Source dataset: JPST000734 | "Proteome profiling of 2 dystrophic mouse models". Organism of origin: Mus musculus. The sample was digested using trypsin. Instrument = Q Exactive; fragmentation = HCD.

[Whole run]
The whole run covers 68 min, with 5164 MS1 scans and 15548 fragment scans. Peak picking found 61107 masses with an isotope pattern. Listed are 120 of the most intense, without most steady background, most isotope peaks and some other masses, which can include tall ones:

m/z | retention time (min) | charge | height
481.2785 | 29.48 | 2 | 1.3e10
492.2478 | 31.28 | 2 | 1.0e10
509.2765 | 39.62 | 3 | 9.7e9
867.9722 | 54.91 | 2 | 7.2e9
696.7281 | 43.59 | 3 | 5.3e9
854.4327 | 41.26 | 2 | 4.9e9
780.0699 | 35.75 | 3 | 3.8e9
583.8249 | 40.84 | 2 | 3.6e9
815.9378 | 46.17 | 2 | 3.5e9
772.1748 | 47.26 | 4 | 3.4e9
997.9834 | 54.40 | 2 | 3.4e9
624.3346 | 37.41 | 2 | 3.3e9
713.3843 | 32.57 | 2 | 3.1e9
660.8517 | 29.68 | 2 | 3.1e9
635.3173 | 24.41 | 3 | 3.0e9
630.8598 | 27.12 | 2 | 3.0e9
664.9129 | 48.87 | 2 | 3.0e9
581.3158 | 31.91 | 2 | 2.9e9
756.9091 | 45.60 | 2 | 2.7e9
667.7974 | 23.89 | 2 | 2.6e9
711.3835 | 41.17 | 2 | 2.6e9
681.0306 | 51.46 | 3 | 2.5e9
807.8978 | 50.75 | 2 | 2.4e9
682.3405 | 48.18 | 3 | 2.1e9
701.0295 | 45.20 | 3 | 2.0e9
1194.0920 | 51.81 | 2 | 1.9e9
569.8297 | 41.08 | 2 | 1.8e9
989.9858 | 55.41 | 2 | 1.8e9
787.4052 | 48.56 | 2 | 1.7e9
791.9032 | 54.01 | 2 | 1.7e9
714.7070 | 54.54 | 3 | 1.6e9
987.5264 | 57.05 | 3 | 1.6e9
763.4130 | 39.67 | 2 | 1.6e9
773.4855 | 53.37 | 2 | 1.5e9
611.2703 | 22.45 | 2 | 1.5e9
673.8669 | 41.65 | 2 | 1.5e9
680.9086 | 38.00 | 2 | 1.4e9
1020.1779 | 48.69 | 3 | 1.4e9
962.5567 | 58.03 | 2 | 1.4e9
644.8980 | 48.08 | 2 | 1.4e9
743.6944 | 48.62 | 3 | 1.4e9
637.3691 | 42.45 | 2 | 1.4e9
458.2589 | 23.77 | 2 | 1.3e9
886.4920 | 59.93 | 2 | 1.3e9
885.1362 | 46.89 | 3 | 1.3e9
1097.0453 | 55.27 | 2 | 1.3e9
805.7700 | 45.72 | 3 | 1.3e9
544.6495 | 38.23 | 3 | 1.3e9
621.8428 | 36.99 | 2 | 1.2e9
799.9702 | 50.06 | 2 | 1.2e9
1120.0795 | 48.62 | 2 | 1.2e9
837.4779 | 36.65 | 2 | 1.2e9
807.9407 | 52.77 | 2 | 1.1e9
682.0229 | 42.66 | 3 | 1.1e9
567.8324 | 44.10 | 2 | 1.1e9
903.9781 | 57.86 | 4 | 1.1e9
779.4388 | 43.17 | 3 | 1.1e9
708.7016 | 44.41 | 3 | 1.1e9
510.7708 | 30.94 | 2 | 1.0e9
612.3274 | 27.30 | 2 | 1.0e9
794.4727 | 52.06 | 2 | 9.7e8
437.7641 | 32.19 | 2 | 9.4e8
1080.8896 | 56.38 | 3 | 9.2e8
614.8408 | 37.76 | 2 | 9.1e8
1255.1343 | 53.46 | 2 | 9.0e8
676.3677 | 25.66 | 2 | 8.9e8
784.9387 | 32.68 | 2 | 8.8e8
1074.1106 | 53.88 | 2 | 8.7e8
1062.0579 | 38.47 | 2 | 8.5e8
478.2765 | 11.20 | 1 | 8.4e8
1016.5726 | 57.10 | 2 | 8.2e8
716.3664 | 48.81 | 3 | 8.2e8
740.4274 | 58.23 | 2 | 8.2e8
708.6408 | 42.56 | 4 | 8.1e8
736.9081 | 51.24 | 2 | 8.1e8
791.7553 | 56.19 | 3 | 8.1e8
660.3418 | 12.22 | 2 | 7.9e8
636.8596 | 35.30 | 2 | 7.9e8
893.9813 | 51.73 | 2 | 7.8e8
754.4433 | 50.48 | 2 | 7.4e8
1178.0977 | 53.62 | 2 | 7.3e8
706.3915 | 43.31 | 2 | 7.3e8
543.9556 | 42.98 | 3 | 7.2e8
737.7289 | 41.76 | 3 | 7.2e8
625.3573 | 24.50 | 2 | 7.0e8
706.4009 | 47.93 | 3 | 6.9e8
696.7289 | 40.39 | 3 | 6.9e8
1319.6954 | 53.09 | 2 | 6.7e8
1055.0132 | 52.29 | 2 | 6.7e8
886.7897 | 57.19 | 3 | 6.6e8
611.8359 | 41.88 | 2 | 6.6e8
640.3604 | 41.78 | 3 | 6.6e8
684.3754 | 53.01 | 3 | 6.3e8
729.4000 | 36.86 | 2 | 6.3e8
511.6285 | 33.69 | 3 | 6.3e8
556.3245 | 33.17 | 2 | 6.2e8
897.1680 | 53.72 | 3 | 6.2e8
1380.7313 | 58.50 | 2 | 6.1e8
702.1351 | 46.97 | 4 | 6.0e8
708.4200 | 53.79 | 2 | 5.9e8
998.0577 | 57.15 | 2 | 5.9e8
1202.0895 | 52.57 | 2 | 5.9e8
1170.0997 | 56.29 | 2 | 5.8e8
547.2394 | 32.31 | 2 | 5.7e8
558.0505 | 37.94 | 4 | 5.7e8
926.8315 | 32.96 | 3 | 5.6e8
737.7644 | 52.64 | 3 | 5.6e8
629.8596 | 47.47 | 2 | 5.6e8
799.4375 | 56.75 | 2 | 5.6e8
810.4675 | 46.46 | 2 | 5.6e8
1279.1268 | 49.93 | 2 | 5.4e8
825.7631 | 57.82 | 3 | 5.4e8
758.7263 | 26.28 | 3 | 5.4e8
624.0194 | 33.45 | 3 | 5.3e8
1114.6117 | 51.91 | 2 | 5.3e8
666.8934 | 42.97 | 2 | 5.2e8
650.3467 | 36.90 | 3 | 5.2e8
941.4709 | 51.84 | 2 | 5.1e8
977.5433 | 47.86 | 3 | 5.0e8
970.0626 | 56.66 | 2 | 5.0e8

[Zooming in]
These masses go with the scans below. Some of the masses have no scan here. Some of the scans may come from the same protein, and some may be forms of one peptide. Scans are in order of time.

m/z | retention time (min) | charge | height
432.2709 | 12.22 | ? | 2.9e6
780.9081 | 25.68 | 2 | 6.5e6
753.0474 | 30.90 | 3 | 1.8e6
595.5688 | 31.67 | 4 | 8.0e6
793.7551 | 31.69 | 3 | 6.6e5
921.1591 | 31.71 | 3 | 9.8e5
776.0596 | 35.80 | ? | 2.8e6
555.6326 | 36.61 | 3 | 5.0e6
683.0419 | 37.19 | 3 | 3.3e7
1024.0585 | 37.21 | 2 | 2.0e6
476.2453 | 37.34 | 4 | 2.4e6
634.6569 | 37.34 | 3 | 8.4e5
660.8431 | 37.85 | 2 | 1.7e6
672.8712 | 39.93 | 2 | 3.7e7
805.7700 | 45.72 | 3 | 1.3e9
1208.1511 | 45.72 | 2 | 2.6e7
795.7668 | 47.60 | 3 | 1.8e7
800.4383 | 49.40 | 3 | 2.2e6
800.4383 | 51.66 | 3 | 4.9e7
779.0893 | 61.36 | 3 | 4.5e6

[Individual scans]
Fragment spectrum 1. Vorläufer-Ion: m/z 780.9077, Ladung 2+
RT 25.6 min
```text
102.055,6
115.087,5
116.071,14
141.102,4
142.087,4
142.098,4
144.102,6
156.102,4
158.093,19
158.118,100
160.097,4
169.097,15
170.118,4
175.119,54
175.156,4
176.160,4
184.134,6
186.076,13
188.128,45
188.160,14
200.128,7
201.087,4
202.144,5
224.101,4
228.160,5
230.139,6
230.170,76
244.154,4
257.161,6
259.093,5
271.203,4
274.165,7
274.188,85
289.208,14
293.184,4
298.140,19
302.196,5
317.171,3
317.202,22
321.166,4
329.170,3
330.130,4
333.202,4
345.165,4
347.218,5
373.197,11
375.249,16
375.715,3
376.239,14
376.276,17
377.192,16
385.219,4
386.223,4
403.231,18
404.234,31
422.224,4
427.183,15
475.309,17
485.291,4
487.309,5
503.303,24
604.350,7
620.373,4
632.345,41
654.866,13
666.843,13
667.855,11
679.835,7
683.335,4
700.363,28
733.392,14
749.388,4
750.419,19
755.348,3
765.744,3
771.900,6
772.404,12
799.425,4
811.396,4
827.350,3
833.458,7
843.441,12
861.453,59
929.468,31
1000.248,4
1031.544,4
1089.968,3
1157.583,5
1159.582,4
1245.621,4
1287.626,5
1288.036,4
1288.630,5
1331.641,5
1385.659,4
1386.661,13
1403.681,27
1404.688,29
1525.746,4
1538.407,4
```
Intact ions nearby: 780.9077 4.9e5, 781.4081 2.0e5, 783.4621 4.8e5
Marked peaks: y(1) +R (175.119), y(2) +V (274.188), y(3) +E (403.231), y(6) +PAE (700.363), y(8) +TQ (929.468), y(10) +VE (1157.583), b(1) +[TMT6plex]-S (317.202), b(2) +S (404.234), b(3) +V (503.303), b(4) +E (632.345), b(5) +T (733.392), b(6) +Q (861.453), b(10) (1287.626), y(1)-NH3 (158.093), y(2)-NH3 (257.161), y(3)-H2O (385.219), y(6)-NH3 (683.335), y(7)-NH3 (811.396), b(2)-H2O (386.223), b(3)-H2O (485.291), b(6)-H2O (843.441), a(1) (289.208), a(2) (376.239), a(3) (475.309), a(4) (604.350), a(6) (833.458), precursor-H2O++ (771.900), internal PA-CO (141.102), internal PA (169.097), internal AE (201.087), internal EE (259.093), internal PAE (298.140), internal AEE (330.130), internal PAEE (427.183), imm E (102.055), intact tag (230.170), precursor-H2O++ 13C (772.404), b(10) 13C (1288.630)
Proposed sequence: [TMT6plex]-SSVETQPAEEVR (high, 99%)
From: Band 4.1-like protein 2 (Epb41l2, O70318)

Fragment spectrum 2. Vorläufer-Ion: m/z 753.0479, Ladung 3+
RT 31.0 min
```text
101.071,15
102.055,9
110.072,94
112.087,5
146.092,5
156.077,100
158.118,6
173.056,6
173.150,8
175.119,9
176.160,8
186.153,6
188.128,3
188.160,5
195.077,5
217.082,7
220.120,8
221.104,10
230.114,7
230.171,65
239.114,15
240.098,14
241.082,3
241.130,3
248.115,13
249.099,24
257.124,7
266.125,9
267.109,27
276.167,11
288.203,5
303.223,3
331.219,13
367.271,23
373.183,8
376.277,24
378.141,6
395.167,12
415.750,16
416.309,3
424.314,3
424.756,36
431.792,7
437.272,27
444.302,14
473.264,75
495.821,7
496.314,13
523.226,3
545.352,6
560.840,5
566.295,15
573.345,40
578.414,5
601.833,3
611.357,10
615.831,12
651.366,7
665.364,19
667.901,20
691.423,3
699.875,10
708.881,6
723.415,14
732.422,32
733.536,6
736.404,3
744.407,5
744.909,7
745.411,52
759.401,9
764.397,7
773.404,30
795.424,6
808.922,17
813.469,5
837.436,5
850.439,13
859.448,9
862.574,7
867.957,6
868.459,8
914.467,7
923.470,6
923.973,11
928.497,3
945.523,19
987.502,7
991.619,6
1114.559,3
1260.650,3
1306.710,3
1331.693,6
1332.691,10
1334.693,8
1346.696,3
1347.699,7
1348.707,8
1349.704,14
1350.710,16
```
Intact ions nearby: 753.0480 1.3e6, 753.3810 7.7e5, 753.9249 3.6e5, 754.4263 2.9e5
Marked peaks: y(1) +H (156.077), b(1) +[TMT6plex]-T (331.219), b(2) +I (444.302), b(3) +E (573.345), b(5)++ +TR (415.750), b(6) +D (945.523), b(6)++ (473.264), b(8)++ +GE (566.295), b(9)++ +V (615.831), b(10)++ +V (665.364), b(11)++ +S (708.881), b(12)++ +E (773.404), b(13)++ +A (808.922), b(14)++ +T (859.448), b(15)++ +Q (923.470), b(16)++ +Q (987.502), y(2)-H2O (266.125), y(2)-NH3 (267.109), y(3)-NH3 (395.167), y(4)-NH3 (523.226), b(5)-NH3 (813.469), b(6)-NH3 (928.497), b(8)-NH3 (1114.559), b(11)-H2O++ (699.875), b(12)-H2O++ (764.397), b(14)-H2O++ (850.439), b(15)-H2O++ (914.467), a(1) (303.223), a(2) (416.309), a(3) (545.352), internal DG (173.056), internal SE (217.082), internal TQ (230.114), internal QQ (257.124), internal TRD (373.183), imm Q (101.071), imm E (102.055), imm H (110.072), imm R-NH3 (112.087), intact tag (230.171), b(15)++ 13C (923.973)
Proposed sequence: [TMT6plex]-TIETRDGEVVSEATQQQH (high, 99%)
From: Desmin (Des, P31001)

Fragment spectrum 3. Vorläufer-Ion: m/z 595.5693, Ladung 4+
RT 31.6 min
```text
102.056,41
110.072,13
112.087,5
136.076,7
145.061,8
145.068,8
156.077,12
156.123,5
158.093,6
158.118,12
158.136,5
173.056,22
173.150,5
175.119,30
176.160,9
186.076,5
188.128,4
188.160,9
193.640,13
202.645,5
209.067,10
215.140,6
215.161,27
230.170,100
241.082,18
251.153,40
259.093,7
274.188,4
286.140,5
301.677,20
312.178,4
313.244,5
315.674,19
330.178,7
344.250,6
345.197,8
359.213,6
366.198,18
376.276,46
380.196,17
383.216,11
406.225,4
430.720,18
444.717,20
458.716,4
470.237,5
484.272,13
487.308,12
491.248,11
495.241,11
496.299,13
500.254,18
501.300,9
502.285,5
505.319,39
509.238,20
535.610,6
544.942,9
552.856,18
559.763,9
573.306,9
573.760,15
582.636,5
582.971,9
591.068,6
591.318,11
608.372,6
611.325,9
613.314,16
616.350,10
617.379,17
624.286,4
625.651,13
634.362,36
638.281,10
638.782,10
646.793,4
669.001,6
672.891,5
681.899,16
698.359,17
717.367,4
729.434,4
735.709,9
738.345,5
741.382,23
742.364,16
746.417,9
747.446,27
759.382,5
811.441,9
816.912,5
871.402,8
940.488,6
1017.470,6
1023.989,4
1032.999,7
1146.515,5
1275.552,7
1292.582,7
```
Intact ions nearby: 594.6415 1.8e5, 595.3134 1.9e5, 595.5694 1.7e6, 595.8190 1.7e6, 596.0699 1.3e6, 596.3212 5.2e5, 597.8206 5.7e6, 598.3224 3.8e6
Marked peaks: y(1) +K[TMT6plex] (376.276), y(2) +E (505.319), y(3) +E (634.362), y(4) +L (747.446), y(5)++ +K[TMT6plex] (552.856), y(6)++ +E (617.379), y(7)++ +E (681.899), y(8)++ +E (746.417), b(1)++ +[TMT6plex]-R (193.640), b(2) +D (501.300), b(2)++ (251.153), b(3)++ +E (315.674), b(4) +E (759.382), b(4)++ (380.196), b(5)++ +E (444.717), b(6) +E (1017.470), b(6)++ (509.238), b(7) +E (1146.515), b(7)++ (573.760), b(8) +E (1275.552), b(8)++ (638.281), b(9)++ +K[TMT6plex] (816.912), b(9)+++ (544.942), b(10)+++ +L (582.636), b(11)+++ +E (625.651), y(2)-H2O (487.308), y(3)-H2O (616.350), y(4)-H2O (729.434), y(6)-H2O++ (608.372), y(7)-H2O++ (672.891), b(2)-NH3 (484.272), b(3)-NH3 (613.314), b(4)-NH3 (742.364), b(5)-NH3 (871.402), precursor-H2O++++ (591.068), precursor-NH3++++ (591.318), internal EE-H2O (241.082), internal EE (259.093), imm E (102.056), imm R-NH3 (112.087), intact tag (230.170), b(10)+++ 13C (582.971), b(8)++ 13C (638.782)
Proposed sequence: [TMT6plex]-RDEEEEEEK[TMT6plex]LEEK[TMT6plex] (high, 99%)
From: Calnexin (Canx, P35564)

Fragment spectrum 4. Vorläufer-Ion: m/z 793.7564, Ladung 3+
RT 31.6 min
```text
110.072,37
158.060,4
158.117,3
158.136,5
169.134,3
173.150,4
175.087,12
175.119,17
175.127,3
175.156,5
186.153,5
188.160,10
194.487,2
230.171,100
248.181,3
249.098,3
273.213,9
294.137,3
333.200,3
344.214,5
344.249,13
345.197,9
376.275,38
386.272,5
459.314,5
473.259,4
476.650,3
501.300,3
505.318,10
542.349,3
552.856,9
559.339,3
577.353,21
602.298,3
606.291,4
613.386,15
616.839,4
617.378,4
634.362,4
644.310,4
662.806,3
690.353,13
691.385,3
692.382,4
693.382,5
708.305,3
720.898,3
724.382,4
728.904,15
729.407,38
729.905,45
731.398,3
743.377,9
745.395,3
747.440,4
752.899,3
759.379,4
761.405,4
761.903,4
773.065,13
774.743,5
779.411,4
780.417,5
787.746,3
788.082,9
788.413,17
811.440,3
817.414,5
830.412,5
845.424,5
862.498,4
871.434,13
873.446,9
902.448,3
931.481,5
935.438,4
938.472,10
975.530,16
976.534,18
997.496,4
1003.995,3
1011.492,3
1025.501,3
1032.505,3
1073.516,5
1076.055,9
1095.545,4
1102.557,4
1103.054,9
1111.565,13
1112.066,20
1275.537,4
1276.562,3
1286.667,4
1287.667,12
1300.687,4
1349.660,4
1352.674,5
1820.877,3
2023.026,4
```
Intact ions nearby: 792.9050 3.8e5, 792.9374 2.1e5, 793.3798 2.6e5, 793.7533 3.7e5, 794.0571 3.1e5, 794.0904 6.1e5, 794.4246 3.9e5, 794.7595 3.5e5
The same neutral mass as scan 3, at another charge and at about the same time. Shared peaks include that scan's b(4), b(8), y(1), y(2), y(3), y(4), y(5)++ and y(6)++.
Marked peaks: y(1) +K[TMT6plex] (376.275), y(2) +E (505.318), y(3) +E (634.362), y(4) +L (747.440), y(5)++ +K[TMT6plex] (552.856), y(6)++ +E (617.378), y(12)++ (997.496), b(1) +[TMT6plex]-R (386.272), b(2) +D (501.300), b(4) +EE (759.379), b(8) (1275.537), b(10)++ +K[TMT6plex]L (873.446), y(11)-NH3++ (931.481), precursor-H2O+++ (787.746), precursor-NH3+++ (788.082), intact tag (230.171), precursor-NH3+++ 13C (788.413)
Proposed sequence: [TMT6plex]-RDEEEEEEK[TMT6plex]LEEK[TMT6plex] (fairly high, 90%)
From: Calnexin (Canx, P35564)

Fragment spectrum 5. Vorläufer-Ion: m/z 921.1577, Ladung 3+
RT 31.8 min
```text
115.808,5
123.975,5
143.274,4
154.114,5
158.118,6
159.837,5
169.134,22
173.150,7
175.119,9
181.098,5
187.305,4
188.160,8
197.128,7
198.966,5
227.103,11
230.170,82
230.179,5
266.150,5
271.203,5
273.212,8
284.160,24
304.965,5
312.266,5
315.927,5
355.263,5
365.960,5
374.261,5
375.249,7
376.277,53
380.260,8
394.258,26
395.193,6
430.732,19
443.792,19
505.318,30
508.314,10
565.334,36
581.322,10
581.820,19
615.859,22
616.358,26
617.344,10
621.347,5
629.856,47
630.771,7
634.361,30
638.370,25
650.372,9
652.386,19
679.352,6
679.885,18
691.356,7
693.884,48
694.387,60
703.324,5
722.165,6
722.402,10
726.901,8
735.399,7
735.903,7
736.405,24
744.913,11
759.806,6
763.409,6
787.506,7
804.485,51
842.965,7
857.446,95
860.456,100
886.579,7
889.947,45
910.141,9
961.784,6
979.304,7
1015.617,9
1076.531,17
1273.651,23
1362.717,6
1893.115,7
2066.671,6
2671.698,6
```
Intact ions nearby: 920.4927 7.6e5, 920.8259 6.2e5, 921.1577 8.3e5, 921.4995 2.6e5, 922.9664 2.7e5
Marked peaks: y(1) +K[TMT6plex] (376.277), y(2) +E (505.318), y(3) +E (634.361), y(4) +E (763.409), y(5) +P (860.456), y(5)++ (430.732), y(7) +SE (1076.531), b(3) +[TMT6plex]-AK[TMT6plex]E (787.506), b(3)++ (394.258), b(4) +V (886.579), b(4)++ (443.792), b(5) +E (1015.617), b(5)++ (508.314), b(6)++ +N (565.334), b(7)++ +E (629.856), b(8)++ +Q (693.884), b(7)-NH3++ (621.347), b(9)-H2O++ (735.399), b(9)-NH3++ (735.903), a(1) (273.212), internal PVS-H2O (266.150), internal PVS (284.160), intact tag (230.170), b(8)++ 13C (694.387), b(9)-NH3++ 13C (736.405)
Proposed sequence: [TMT6plex]-AK[TMT6plex]EVENEQTPVSEPEEEK[TMT6plex] at M+2 (fairly high, 85%) or [TMT6plex]-AK[TMT6plex]EVENEQ[Deamidated]TPVSEPEEEK[TMT6plex] at M+1 (very low, 15%)
Either deamidation, or the instrument picked a heavier isotope.
From: Band 4.1-like protein 2 (Epb41l2, O70318)

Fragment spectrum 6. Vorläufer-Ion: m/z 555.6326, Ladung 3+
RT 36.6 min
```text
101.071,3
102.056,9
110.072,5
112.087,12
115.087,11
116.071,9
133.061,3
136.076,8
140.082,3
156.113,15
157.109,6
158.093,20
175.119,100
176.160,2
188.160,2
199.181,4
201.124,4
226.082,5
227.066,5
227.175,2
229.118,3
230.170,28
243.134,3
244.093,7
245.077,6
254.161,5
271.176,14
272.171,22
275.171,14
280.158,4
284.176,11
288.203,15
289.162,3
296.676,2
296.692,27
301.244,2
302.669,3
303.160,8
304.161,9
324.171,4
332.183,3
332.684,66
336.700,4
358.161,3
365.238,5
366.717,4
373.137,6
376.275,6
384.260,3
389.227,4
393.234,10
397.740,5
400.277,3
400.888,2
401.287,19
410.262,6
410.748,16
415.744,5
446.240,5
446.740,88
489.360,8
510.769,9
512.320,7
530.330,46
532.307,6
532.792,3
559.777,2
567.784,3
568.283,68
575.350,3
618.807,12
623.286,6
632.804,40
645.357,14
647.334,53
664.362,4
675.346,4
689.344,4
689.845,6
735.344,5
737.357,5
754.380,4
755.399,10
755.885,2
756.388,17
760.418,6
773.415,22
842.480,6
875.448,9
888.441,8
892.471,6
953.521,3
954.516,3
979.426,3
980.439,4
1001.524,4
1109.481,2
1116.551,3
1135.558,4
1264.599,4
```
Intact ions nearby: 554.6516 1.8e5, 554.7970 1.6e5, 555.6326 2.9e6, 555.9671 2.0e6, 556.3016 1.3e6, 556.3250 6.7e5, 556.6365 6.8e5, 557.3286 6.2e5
Marked peaks: y(1) +R (175.119), y(2) +Q[Deamidated] (304.161), y(4) +LI (530.330), y(5) +D (645.357), b(7)++ (510.769), b(8) +D (1135.558), b(8)++ (568.283), y(1)-H2O (157.109), y(1)-NH3 (158.093), y(4)-H2O (512.320), imm E (102.056), imm R-NH3 (112.087), intact tag (230.170)
Proposed sequence: [TMT6plex]-FTADEARDLIQ[Deamidated]R (high, 99%)
From: Pre-mRNA-processing-splicing factor 8 (Prpf8, Q99PV0)

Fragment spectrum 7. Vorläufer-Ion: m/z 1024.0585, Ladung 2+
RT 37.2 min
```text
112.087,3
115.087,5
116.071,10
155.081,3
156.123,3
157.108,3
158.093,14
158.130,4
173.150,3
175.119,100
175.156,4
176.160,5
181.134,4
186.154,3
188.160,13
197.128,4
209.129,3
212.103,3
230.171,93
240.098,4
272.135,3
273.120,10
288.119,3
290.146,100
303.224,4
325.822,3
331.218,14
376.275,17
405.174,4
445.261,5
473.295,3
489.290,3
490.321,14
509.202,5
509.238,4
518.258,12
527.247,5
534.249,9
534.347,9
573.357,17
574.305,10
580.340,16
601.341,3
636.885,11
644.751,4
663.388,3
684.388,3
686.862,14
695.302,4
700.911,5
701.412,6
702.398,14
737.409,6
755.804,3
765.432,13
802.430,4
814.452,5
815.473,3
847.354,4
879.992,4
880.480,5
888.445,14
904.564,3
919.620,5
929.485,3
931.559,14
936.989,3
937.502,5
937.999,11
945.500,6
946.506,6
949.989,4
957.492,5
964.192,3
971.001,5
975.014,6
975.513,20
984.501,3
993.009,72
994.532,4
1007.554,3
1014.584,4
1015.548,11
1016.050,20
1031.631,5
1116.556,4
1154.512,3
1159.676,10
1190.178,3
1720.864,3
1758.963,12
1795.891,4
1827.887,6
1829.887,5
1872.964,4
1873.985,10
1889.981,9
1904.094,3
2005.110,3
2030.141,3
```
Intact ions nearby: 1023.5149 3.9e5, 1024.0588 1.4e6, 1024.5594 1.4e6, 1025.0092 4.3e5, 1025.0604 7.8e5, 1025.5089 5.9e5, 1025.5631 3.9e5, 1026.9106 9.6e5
Marked peaks: y(1) +R (175.119), y(2) +D (290.146), y(3) +N[Deamidated] (405.174), y(4) +L (518.258), y(7) +LQE (888.445), y(9) +VE (1116.556), y(10)++ +K[TMT6plex] (737.409), b(1) +[TMT6plex]-T (331.218), b(2) +N (445.261), b(3) +E (574.305), b(4) +K[TMT6plex] (931.559), b(6) +VE (1159.676), b(6)++ (580.340), b(7)++ +L (636.885), b(8)++ +Q (700.911), b(9)++ +E (765.432), y(1)-H2O (157.108), y(1)-NH3 (158.093), y(2)-H2O (272.135), y(2)-NH3 (273.120), a(1) (303.224), precursor-NH3++ (1015.548), imm R-NH3 (112.087), intact tag (230.171), b(8)++ 13C (701.412), precursor-NH3++ 13C (1016.050)
Proposed sequence: [TMT6plex]-TNEK[TMT6plex]VELQELN[Deamidated]DR (high, 99%)
From: Desmin (Des, P31001) (or a close relative)

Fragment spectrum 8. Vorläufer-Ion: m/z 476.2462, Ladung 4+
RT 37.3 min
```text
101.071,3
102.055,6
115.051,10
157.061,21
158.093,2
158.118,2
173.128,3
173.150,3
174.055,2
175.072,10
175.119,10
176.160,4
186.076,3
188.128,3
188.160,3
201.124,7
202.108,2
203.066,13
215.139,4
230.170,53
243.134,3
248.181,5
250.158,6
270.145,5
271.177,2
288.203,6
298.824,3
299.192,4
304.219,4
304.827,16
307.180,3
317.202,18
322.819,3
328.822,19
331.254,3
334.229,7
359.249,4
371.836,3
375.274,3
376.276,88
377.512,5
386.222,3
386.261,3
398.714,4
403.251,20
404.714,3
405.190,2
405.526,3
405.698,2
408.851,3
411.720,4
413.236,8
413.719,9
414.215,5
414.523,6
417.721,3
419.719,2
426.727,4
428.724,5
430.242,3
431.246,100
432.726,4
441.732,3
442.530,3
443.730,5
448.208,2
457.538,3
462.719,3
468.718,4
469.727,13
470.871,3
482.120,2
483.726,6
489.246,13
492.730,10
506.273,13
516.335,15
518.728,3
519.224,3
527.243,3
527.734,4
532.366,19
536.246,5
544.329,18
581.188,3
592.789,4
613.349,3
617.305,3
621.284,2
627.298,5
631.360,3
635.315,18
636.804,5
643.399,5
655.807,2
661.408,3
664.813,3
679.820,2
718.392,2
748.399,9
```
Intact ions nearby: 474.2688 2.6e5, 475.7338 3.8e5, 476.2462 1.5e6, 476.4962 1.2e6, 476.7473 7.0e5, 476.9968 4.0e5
Marked peaks: y(1) +K[TMT6plex] (376.276), y(3) +GV (532.366), y(4) +E (661.408), y(7)++ +D[Cation:K]EQ (536.246), y(8)++ +L (592.789), y(10)++ +SS (679.820), b(1) +[TMT6plex]-S (317.202), b(2) +N (431.246), b(3) +I (544.329), b(4) +S (631.360), b(5) +S (718.392), y(1)-NH3 (359.249), y(4)-H2O (643.399), y(7)-H2O++ (527.243), y(7)-NH3++ (527.734), y(9)-H2O++ (627.298), b(2)-H2O (413.236), b(2)-NH3 (414.215), b(4)-H2O (613.349), a(2) (403.251), a(3) (516.335), internal SS-H2O (157.061), internal IS-CO (173.128), internal SS (175.072), internal IS (201.124), imm Q (101.071), imm E (102.055), intact tag (230.170)
Proposed sequence: [TMT6plex]-SNISSLDEQEGVK[TMT6plex] plus a potassium ion in place of a proton (+37.956 Da), site not determined (fairly high, 90%)
From: Gamma-glutamylcyclotransferase (Ggct, Q9D7X8)

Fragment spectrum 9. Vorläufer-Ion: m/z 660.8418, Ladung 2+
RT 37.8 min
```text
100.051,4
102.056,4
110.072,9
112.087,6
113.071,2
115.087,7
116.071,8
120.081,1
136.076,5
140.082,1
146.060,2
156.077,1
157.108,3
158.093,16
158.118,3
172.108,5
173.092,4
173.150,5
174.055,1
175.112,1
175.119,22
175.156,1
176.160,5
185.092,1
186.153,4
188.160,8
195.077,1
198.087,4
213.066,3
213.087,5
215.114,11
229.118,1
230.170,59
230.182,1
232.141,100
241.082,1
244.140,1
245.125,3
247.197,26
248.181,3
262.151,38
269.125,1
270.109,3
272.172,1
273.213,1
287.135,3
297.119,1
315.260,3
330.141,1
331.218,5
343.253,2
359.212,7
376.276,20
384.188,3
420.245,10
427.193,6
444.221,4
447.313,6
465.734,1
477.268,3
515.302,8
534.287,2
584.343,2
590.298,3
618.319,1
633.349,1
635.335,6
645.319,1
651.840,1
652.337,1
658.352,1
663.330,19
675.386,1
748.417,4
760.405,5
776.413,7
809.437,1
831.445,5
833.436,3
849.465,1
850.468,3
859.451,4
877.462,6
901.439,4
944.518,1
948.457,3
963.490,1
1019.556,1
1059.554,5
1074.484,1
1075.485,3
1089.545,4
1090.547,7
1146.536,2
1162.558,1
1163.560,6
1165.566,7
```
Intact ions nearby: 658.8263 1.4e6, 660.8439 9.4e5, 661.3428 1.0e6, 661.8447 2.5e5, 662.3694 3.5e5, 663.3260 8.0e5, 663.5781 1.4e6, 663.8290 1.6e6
Marked peaks: y(1) +R (175.119), y(2) +G (232.141), y(4) +PD (444.221), y(6) +LT (658.352), y(9) +GGE (901.439), b(1) +[TMT6plex]-W[Trp->Kynurenin] (420.245), b(2) +G (477.268), b(3) +G (534.287), b(4) +E (663.330), b(5) +L (776.413), b(6) +T (877.462), b(8) +PD (1089.545), y(1)-H2O (157.108), y(1)-NH3 (158.093), y(2)-NH3 (215.114), y(3)-NH3 (330.141), y(4)-NH3 (427.193), b(4)-H2O (645.319), b(6)-H2O (859.451), a(4) (635.335), a(5) (748.417), a(6) (849.465), precursor-H2O++ (651.840), internal PDG (270.109), imm E (102.056), imm R-NH3 (112.087), intact tag (230.170), precursor-H2O++ 13C (652.337)
Proposed sequence: [TMT6plex]-W[Trp->Kynurenin]GGELTPDGR (fairly high, 90%)
From: Inositol hexakisphosphate and diphosphoinositol-pentakisphosphate kinase 1 (Ppip5k1, A2ARP1)

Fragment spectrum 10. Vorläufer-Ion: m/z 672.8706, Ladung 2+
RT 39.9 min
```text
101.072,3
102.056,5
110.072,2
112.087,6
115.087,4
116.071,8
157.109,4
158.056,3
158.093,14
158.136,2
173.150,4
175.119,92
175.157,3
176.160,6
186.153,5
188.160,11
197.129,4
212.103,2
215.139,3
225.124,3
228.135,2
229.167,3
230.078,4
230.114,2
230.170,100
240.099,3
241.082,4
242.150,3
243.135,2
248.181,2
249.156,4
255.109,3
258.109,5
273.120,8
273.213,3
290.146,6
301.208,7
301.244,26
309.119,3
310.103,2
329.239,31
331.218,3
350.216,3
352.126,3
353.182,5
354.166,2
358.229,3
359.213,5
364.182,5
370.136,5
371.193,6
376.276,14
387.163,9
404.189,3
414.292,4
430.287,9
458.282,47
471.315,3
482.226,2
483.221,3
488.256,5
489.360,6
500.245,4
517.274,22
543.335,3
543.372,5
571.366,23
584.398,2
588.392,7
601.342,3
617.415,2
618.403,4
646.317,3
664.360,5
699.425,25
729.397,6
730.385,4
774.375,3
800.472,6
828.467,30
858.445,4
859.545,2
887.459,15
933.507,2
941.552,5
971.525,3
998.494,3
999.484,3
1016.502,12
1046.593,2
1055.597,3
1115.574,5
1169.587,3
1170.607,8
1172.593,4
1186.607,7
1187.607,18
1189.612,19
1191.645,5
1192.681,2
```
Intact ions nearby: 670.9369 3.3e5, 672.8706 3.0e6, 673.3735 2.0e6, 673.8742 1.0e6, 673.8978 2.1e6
Marked peaks: y(1) +R (175.119), y(2) +D (290.146), y(3) +N (404.189), y(4) +L (517.274), y(5) +E (646.317), y(6) +Q (774.375), y(7) +L (887.459), y(8) +E (1016.502), b(1) +[TMT6plex]-V (329.239), b(2) +E (458.282), b(3) +L (571.366), b(4) +Q (699.425), b(5) +E (828.467), b(6) +L (941.552), b(7) +N (1055.597), y(1)-H2O (157.109), y(1)-NH3 (158.093), y(2)-NH3 (273.120), y(3)-NH3 (387.163), y(4)-NH3 (500.245), y(8)-H2O (998.494), y(8)-NH3 (999.484), a(1) (301.244), a(2) (430.287), a(3) (543.372), a(5) (800.472), precursor-NH3++ (664.360), internal EL-CO (215.139), internal EL-H2O (225.124), internal LN (228.135), internal ND (230.078), internal QE-CO (230.114), internal QE-H2O (240.099), internal LQ (242.150), internal EL (243.135), internal QE (258.109), internal ELQ-H2O (353.182), internal ELQ (371.193), imm Q (101.072), imm E (102.056), imm R-NH3 (112.087), intact tag (230.170)
Proposed sequence: [TMT6plex]-VELQELNDR (high, 99%)
From: Desmin (Des, P31001) (or a close relative)

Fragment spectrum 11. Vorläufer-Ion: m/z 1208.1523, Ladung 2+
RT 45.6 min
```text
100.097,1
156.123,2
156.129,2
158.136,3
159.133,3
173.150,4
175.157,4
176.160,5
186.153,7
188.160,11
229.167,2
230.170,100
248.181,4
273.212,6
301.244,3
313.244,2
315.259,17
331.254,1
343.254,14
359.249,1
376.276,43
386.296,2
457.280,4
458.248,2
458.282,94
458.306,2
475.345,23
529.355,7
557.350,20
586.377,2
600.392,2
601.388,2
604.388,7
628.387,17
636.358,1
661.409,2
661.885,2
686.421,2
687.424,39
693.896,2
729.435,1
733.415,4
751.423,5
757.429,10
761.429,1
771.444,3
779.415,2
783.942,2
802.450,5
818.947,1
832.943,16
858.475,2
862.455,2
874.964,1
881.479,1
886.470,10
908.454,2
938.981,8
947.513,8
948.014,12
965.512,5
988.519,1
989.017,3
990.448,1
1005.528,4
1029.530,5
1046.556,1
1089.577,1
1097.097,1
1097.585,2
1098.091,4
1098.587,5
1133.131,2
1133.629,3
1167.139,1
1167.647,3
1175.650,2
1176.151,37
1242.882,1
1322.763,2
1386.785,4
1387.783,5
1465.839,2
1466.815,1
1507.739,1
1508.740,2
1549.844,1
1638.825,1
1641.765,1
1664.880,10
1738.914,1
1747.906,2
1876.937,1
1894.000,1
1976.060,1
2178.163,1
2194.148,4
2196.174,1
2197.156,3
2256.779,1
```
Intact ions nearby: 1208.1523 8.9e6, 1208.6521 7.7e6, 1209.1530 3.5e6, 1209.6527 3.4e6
Marked peaks: y(1) +K[TMT6plex] (376.276), y(2) +V (475.345), y(3) +E (604.388), y(4) +M[Oxidation] (751.423), b(1) +[TMT6plex]-I (343.254), b(2) +D (458.282), b(3) +V (557.350), b(4) +A (628.387), b(5) +E (757.429), b(6) +E (886.470), b(7) +E[Methyl] (1029.530), b(8) +K[TMT6plex] (1386.785), b(8)++ (693.896), b(9) +Y (1549.844), b(10) +D (1664.880), b(10)++ (832.943), y(1)-NH3 (359.249), y(3)-H2O (586.377), y(4)-CH4SO (687.424), y(4)-H2O (733.415), y(5)-CH4SO (802.450), y(6)-CH4SO (965.512), y(7)-CH4SO (1322.763), y(8)-CH4SO (1465.839), b(11)-CH4SO (1747.906), a(1) (315.259), a(3) (529.355), a(4) (600.392), a(5) (729.435), a(6) (858.475), precursor-CH4SO++ (1176.151), internal K[TMT6plex]YD (636.358), internal E[Methyl]K[TMT6plex]YD (779.415), intact tag (230.170), b(8) 13C (1387.783)
Proposed sequence: [TMT6plex]-IDVAEEE[Methyl]K[TMT6plex]YDM[Oxidation]EVK[TMT6plex] (fairly high, 85%)
From: Troponin I, fast skeletal muscle (Tnni2, P13412)

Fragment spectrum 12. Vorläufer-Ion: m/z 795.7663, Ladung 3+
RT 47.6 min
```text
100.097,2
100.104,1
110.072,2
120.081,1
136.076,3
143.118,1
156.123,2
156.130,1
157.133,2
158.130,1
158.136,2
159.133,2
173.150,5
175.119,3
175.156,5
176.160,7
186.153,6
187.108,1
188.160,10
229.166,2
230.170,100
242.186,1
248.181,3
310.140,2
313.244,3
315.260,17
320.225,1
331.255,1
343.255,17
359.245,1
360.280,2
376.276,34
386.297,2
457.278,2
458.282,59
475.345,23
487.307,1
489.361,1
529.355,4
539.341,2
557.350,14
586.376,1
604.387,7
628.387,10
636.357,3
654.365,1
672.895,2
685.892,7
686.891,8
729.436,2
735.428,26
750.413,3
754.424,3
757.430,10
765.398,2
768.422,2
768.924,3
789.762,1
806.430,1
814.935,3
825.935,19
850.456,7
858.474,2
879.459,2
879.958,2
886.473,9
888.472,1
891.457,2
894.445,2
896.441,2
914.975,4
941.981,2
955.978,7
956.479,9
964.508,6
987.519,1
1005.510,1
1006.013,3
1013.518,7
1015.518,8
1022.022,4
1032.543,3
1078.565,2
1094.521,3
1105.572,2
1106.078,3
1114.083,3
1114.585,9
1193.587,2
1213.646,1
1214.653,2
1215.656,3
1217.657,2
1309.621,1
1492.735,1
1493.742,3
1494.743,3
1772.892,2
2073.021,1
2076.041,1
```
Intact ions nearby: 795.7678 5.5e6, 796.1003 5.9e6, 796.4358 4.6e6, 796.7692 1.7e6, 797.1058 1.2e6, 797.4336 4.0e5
Against scan 11, the neutral mass is about 30.01 Da lighter. Shared peaks include that scan's b(2), b(3), b(4), b(5), b(6), y(1), y(2) and y(3).
Marked peaks: y(1) +K[TMT6plex] (376.276), y(2) +V (475.345), y(3) +E (604.387), y(4) +M (735.428), y(5) +D (850.456), y(6) +Y (1013.518), y(7)++ +K[TMT6plex] (685.892), y(8)++ +E (750.413), y(9)++ +E (814.935), y(10)++ +E (879.459), y(11)++ +A (914.975), y(12)++ +V (964.508), y(13)++ +D (1022.022), b(1) +[TMT6plex]-I (343.255), b(2) +D (458.282), b(3) +V (557.350), b(4) +A (628.387), b(5) +E (757.430), b(6) +E (886.473), b(7) +E (1015.518), b(8)++ +K[TMT6plex] (686.891), b(9)++ +Y (768.422), b(10)++ +D (825.935), b(11)++ +M (891.457), b(12)++ +E (955.978), b(13)++ +V (1005.510), y(1)-NH3 (359.245), y(3)-H2O (586.376), b(3)-H2O (539.341), a(1) (315.260), a(3) (529.355), a(5) (729.436), a(6) (858.474), a(7) (987.519), precursor-H2O+++ (789.762), internal EK[TMT6plex] (487.307), internal K[TMT6plex]YD (636.357), internal EK[TMT6plex]YD (765.398), imm Y (136.076), intact tag (230.170), b(9)++ 13C (768.924), y(10)++ 13C (879.958), b(12)++ 13C (956.479), b(13)++ 13C (1006.013)
Proposed sequence: [TMT6plex]-IDVAEEEK[TMT6plex]YDMEVK[TMT6plex] (high, 99%)
From: Troponin I, fast skeletal muscle (Tnni2, P13412)

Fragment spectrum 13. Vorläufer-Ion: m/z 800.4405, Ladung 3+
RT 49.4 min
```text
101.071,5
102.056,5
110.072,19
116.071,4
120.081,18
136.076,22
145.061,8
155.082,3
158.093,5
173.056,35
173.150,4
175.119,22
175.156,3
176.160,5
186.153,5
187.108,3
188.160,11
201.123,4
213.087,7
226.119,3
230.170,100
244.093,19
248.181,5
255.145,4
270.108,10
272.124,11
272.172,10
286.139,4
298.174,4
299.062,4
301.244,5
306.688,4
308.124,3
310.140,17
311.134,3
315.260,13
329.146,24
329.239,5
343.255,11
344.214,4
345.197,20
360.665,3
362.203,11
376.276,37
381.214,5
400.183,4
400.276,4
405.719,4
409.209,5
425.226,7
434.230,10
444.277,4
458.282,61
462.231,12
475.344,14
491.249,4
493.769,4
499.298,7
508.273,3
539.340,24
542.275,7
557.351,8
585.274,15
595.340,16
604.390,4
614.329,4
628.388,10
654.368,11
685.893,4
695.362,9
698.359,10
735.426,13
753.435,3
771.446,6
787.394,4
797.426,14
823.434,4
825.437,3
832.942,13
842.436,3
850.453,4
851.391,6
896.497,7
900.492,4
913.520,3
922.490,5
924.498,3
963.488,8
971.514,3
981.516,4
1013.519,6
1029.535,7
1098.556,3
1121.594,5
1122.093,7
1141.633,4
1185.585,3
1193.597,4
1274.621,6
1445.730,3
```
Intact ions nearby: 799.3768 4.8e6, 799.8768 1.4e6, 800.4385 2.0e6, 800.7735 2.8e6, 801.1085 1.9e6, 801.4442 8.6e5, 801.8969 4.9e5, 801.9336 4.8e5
Compared with scan 12, the neutral mass is about 14.02 Da heavier. Recurring here: scan 12's b(4), y(1), y(2), y(3), y(4), y(5), y(6) and y(7)++. Shifted by that mass, divided by the ion's charge: that scan's b(5) to 771.446, b(6) to 900.492, b(7) to 1029.535, b(10)++ to 832.942, y(12)++ to 971.514.
Marked peaks: y(1) +K[TMT6plex] (376.276), y(2) +V (475.344), y(3) +E (604.390), y(4) +M (735.426), y(5) +D (850.453), y(6) +Y (1013.519), y(7)++ +K[TMT6plex] (685.893), y(12)++ (971.514), b(1) +[TMT6plex]-I (343.255), b(2) +D (458.282), b(3) +V (557.351), b(4) +A (628.388), b(5) +E[Methyl] (771.446), b(6) +E (900.492), b(7) +E (1029.535), b(10)++ +K[TMT6plex]YD (832.942), b(3)-H2O (539.340), b(5)-H2O (753.435), a(1) (315.260), internal DVA (286.139), imm E (102.056), imm Y (136.076), intact tag (230.170)
Proposed sequence: [TMT6plex]-IDVAE[Methyl]EEK[TMT6plex]YDMEVK[TMT6plex] (fairly high, 90%)
From: Troponin I, fast skeletal muscle (Tnni2, P13412)

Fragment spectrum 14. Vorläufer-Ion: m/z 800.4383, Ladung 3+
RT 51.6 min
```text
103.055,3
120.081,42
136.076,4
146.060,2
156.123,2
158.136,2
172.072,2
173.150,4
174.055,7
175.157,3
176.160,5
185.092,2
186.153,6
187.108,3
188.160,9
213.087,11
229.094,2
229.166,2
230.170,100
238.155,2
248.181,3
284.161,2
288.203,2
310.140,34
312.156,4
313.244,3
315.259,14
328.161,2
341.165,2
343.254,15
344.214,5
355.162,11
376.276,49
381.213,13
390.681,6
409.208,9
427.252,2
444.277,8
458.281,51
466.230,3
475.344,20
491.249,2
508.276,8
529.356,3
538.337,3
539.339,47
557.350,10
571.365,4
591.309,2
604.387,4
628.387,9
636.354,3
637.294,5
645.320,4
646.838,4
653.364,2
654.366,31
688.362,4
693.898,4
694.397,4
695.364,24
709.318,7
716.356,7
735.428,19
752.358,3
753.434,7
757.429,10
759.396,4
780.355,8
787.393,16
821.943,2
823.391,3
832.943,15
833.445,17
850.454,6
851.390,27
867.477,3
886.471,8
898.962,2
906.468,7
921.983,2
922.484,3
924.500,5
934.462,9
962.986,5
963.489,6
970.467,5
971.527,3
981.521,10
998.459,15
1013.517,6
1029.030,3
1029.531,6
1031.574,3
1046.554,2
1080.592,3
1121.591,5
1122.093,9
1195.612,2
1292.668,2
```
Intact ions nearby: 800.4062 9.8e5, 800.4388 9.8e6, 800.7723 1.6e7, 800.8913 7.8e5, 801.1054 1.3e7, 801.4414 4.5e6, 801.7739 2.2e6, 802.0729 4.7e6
The same precursor as scan 13, but 2 min later. A modification may sit on another residue here, which would move the fragments between the two sites. Recurring here: that scan's b(7), b(10)++, y(1), y(2), y(3), y(4), y(5) and y(6).
Marked peaks: y(1) +K[TMT6plex] (376.276), y(2) +V (475.344), y(3) +E (604.387), y(4) +M (735.428), y(5) +D (850.454), y(6) +Y (1013.517), y(9)++ +EE[Methyl]K[TMT6plex] (821.943), y(11)++ +AE (921.983), y(13)++ +DV (1029.030), b(1) +[TMT6plex]-I (343.254), b(2) +D (458.281), b(3) +V (557.350), b(4) +A (628.387), b(5) +E (757.429), b(6) +E (886.471), b(7) +E[Methyl] (1029.531), b(8)++ +K[TMT6plex] (693.898), b(10)++ +YD (832.943), b(12)++ +ME (962.986), b(3)-H2O (539.339), a(1) (315.259), a(3) (529.356), internal K[TMT6plex]YD (636.354), imm Y (136.076), intact tag (230.170), b(8)++ 13C (694.397), b(10)++ 13C (833.445), y(11)++ 13C (922.484), b(12)++ 13C (963.489)
Proposed sequence: [TMT6plex]-IDVAEEE[Methyl]K[TMT6plex]YDMEVK[TMT6plex] (fairly high, 85%) or [TMT6plex]-IDVAEE[Methyl]EK[TMT6plex]YDMEVK[TMT6plex] (very low, 5%)
Too few site-determining ions to place the modification firmly.
From: Troponin I, fast skeletal muscle (Tnni2, P13412)

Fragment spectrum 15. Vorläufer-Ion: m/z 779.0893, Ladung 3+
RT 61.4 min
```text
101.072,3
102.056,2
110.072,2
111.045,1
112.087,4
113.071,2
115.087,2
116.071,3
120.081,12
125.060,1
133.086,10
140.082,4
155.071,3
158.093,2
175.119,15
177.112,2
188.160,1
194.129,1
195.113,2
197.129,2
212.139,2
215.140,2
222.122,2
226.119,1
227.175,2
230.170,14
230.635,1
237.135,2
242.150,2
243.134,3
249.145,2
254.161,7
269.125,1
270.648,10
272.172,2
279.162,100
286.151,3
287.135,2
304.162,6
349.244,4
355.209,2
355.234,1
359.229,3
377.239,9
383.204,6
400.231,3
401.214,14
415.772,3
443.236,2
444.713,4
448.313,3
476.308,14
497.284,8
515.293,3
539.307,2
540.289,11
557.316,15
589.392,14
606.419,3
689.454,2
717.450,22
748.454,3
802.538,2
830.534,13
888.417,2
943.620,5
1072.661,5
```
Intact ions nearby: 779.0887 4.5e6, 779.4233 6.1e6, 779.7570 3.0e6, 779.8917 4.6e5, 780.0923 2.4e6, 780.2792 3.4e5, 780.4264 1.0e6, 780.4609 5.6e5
Marked peaks: y(1) +R (175.119), y(2) +E (304.162), y(3)++ +R (230.635), y(4) +P (557.316), y(4)++ (279.162), y(7) +SED (888.417), y(7)++ (444.713), b(1) +[TMT6plex]-F (377.239), b(2) +V (476.308), b(3) +L (589.392), b(4) +Q (717.450), b(5) +L (830.534), b(6) +L (943.620), b(7) +E (1072.661), y(1)-NH3 (158.093), y(2)-H2O (286.151), y(2)-NH3 (287.135), y(3)-NH3 (443.236), y(3)-NH3++ (222.122), y(4)-H2O (539.307), y(4)-NH3 (540.289), y(4)-NH3++ (270.648), a(1) (349.244), a(2) (448.313), a(4) (689.454), a(5) (802.538), internal LE-CO (215.140), internal LL (227.175), internal LQ (242.150), internal LE (243.134), internal PR (254.161), internal LQL (355.234), internal PRE (383.204), imm Q (101.072), imm E (102.056), imm R-NH3 (112.087), imm F (120.081), intact tag (230.170)
Proposed sequence: [TMT6plex]-FVLQLLELFDSEDPRER (high, 99%)
From: Serine/threonine-protein phosphatase 2A 56 kDa regulatory subunit epsilon isoform (Ppp2r5e, Q61151) (or a close relative)

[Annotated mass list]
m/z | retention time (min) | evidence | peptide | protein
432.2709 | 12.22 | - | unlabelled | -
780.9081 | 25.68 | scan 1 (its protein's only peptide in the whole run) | [TMT6plex]-SSVETQPAEEVR | Epb41l2 (rests on one peptide)
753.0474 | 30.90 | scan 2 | [TMT6plex]-TIETRDGEVVSEATQQQH | Des
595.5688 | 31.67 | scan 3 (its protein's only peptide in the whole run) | [TMT6plex]-RDEEEEEEK[TMT6plex]LEEK[TMT6plex] | Canx (rests on one peptide)
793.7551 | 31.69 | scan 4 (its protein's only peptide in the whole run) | [TMT6plex]-RDEEEEEEK[TMT6plex]LEEK[TMT6plex] | Canx (rests on one peptide)
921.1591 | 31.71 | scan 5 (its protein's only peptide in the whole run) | [TMT6plex]-AK[TMT6plex]EVENEQTPVSEPEEEK[TMT6plex] at M+2 | Epb41l2 (rests on one peptide)
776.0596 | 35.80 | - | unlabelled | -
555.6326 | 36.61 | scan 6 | [TMT6plex]-FTADEARDLIQ[Deamidated]R | Prpf8
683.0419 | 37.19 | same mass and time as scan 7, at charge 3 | [TMT6plex]-TNEK[TMT6plex]VELQELN[Deamidated]DR | Des (or a close relative)
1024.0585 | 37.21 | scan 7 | [TMT6plex]-TNEK[TMT6plex]VELQELN[Deamidated]DR | Des (or a close relative)
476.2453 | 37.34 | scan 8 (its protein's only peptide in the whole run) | [TMT6plex]-SNISSLDEQEGVK[TMT6plex] + a potassium ion in place of a proton (+37.956 Da) (site open) | Ggct (rests on one peptide)
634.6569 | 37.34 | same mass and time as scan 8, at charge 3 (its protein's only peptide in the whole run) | [TMT6plex]-SNISSLDEQEGVK[TMT6plex] with a potassium ion in place of a proton (+37.956 Da) (unlocalised) | Ggct (rests on one peptide)
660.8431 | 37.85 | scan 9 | [TMT6plex]-W[Trp->Kynurenin]GGELTPDGR | Ppip5k1
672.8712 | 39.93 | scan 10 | [TMT6plex]-VELQELNDR | Des (or a close relative)
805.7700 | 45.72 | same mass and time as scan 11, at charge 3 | [TMT6plex]-IDVAEEE[Methyl]K[TMT6plex]YDM[Oxidation]EVK[TMT6plex] | Tnni2
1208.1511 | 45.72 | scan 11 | [TMT6plex]-IDVAEEE[Methyl]K[TMT6plex]YDM[Oxidation]EVK[TMT6plex] | Tnni2
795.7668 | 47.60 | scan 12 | [TMT6plex]-IDVAEEEK[TMT6plex]YDMEVK[TMT6plex] | Tnni2
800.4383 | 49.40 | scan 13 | [TMT6plex]-IDVAE[Methyl]EEK[TMT6plex]YDMEVK[TMT6plex] | Tnni2
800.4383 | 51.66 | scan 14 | [TMT6plex]-IDVAEEE[Methyl]K[TMT6plex]YDMEVK[TMT6plex] (site uncertain) | Tnni2
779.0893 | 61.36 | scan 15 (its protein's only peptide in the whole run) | [TMT6plex]-FVLQLLELFDSEDPRER | Ppp2r5e (or a close relative) (rests on one peptide)

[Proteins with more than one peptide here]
- Scans 1 and 5: 2 peptides of Band 4.1-like protein 2 (Epb41l2, O70318). These scans cover residues 27-44 and 152-163 of its 988 residues.
- Scans 2, 7 and 10: 3 peptides of Desmin (Des, P31001). These scans cover residues 105-117 and 449-466 of its 469 residues. 2 of the peptides could also come from a close relative.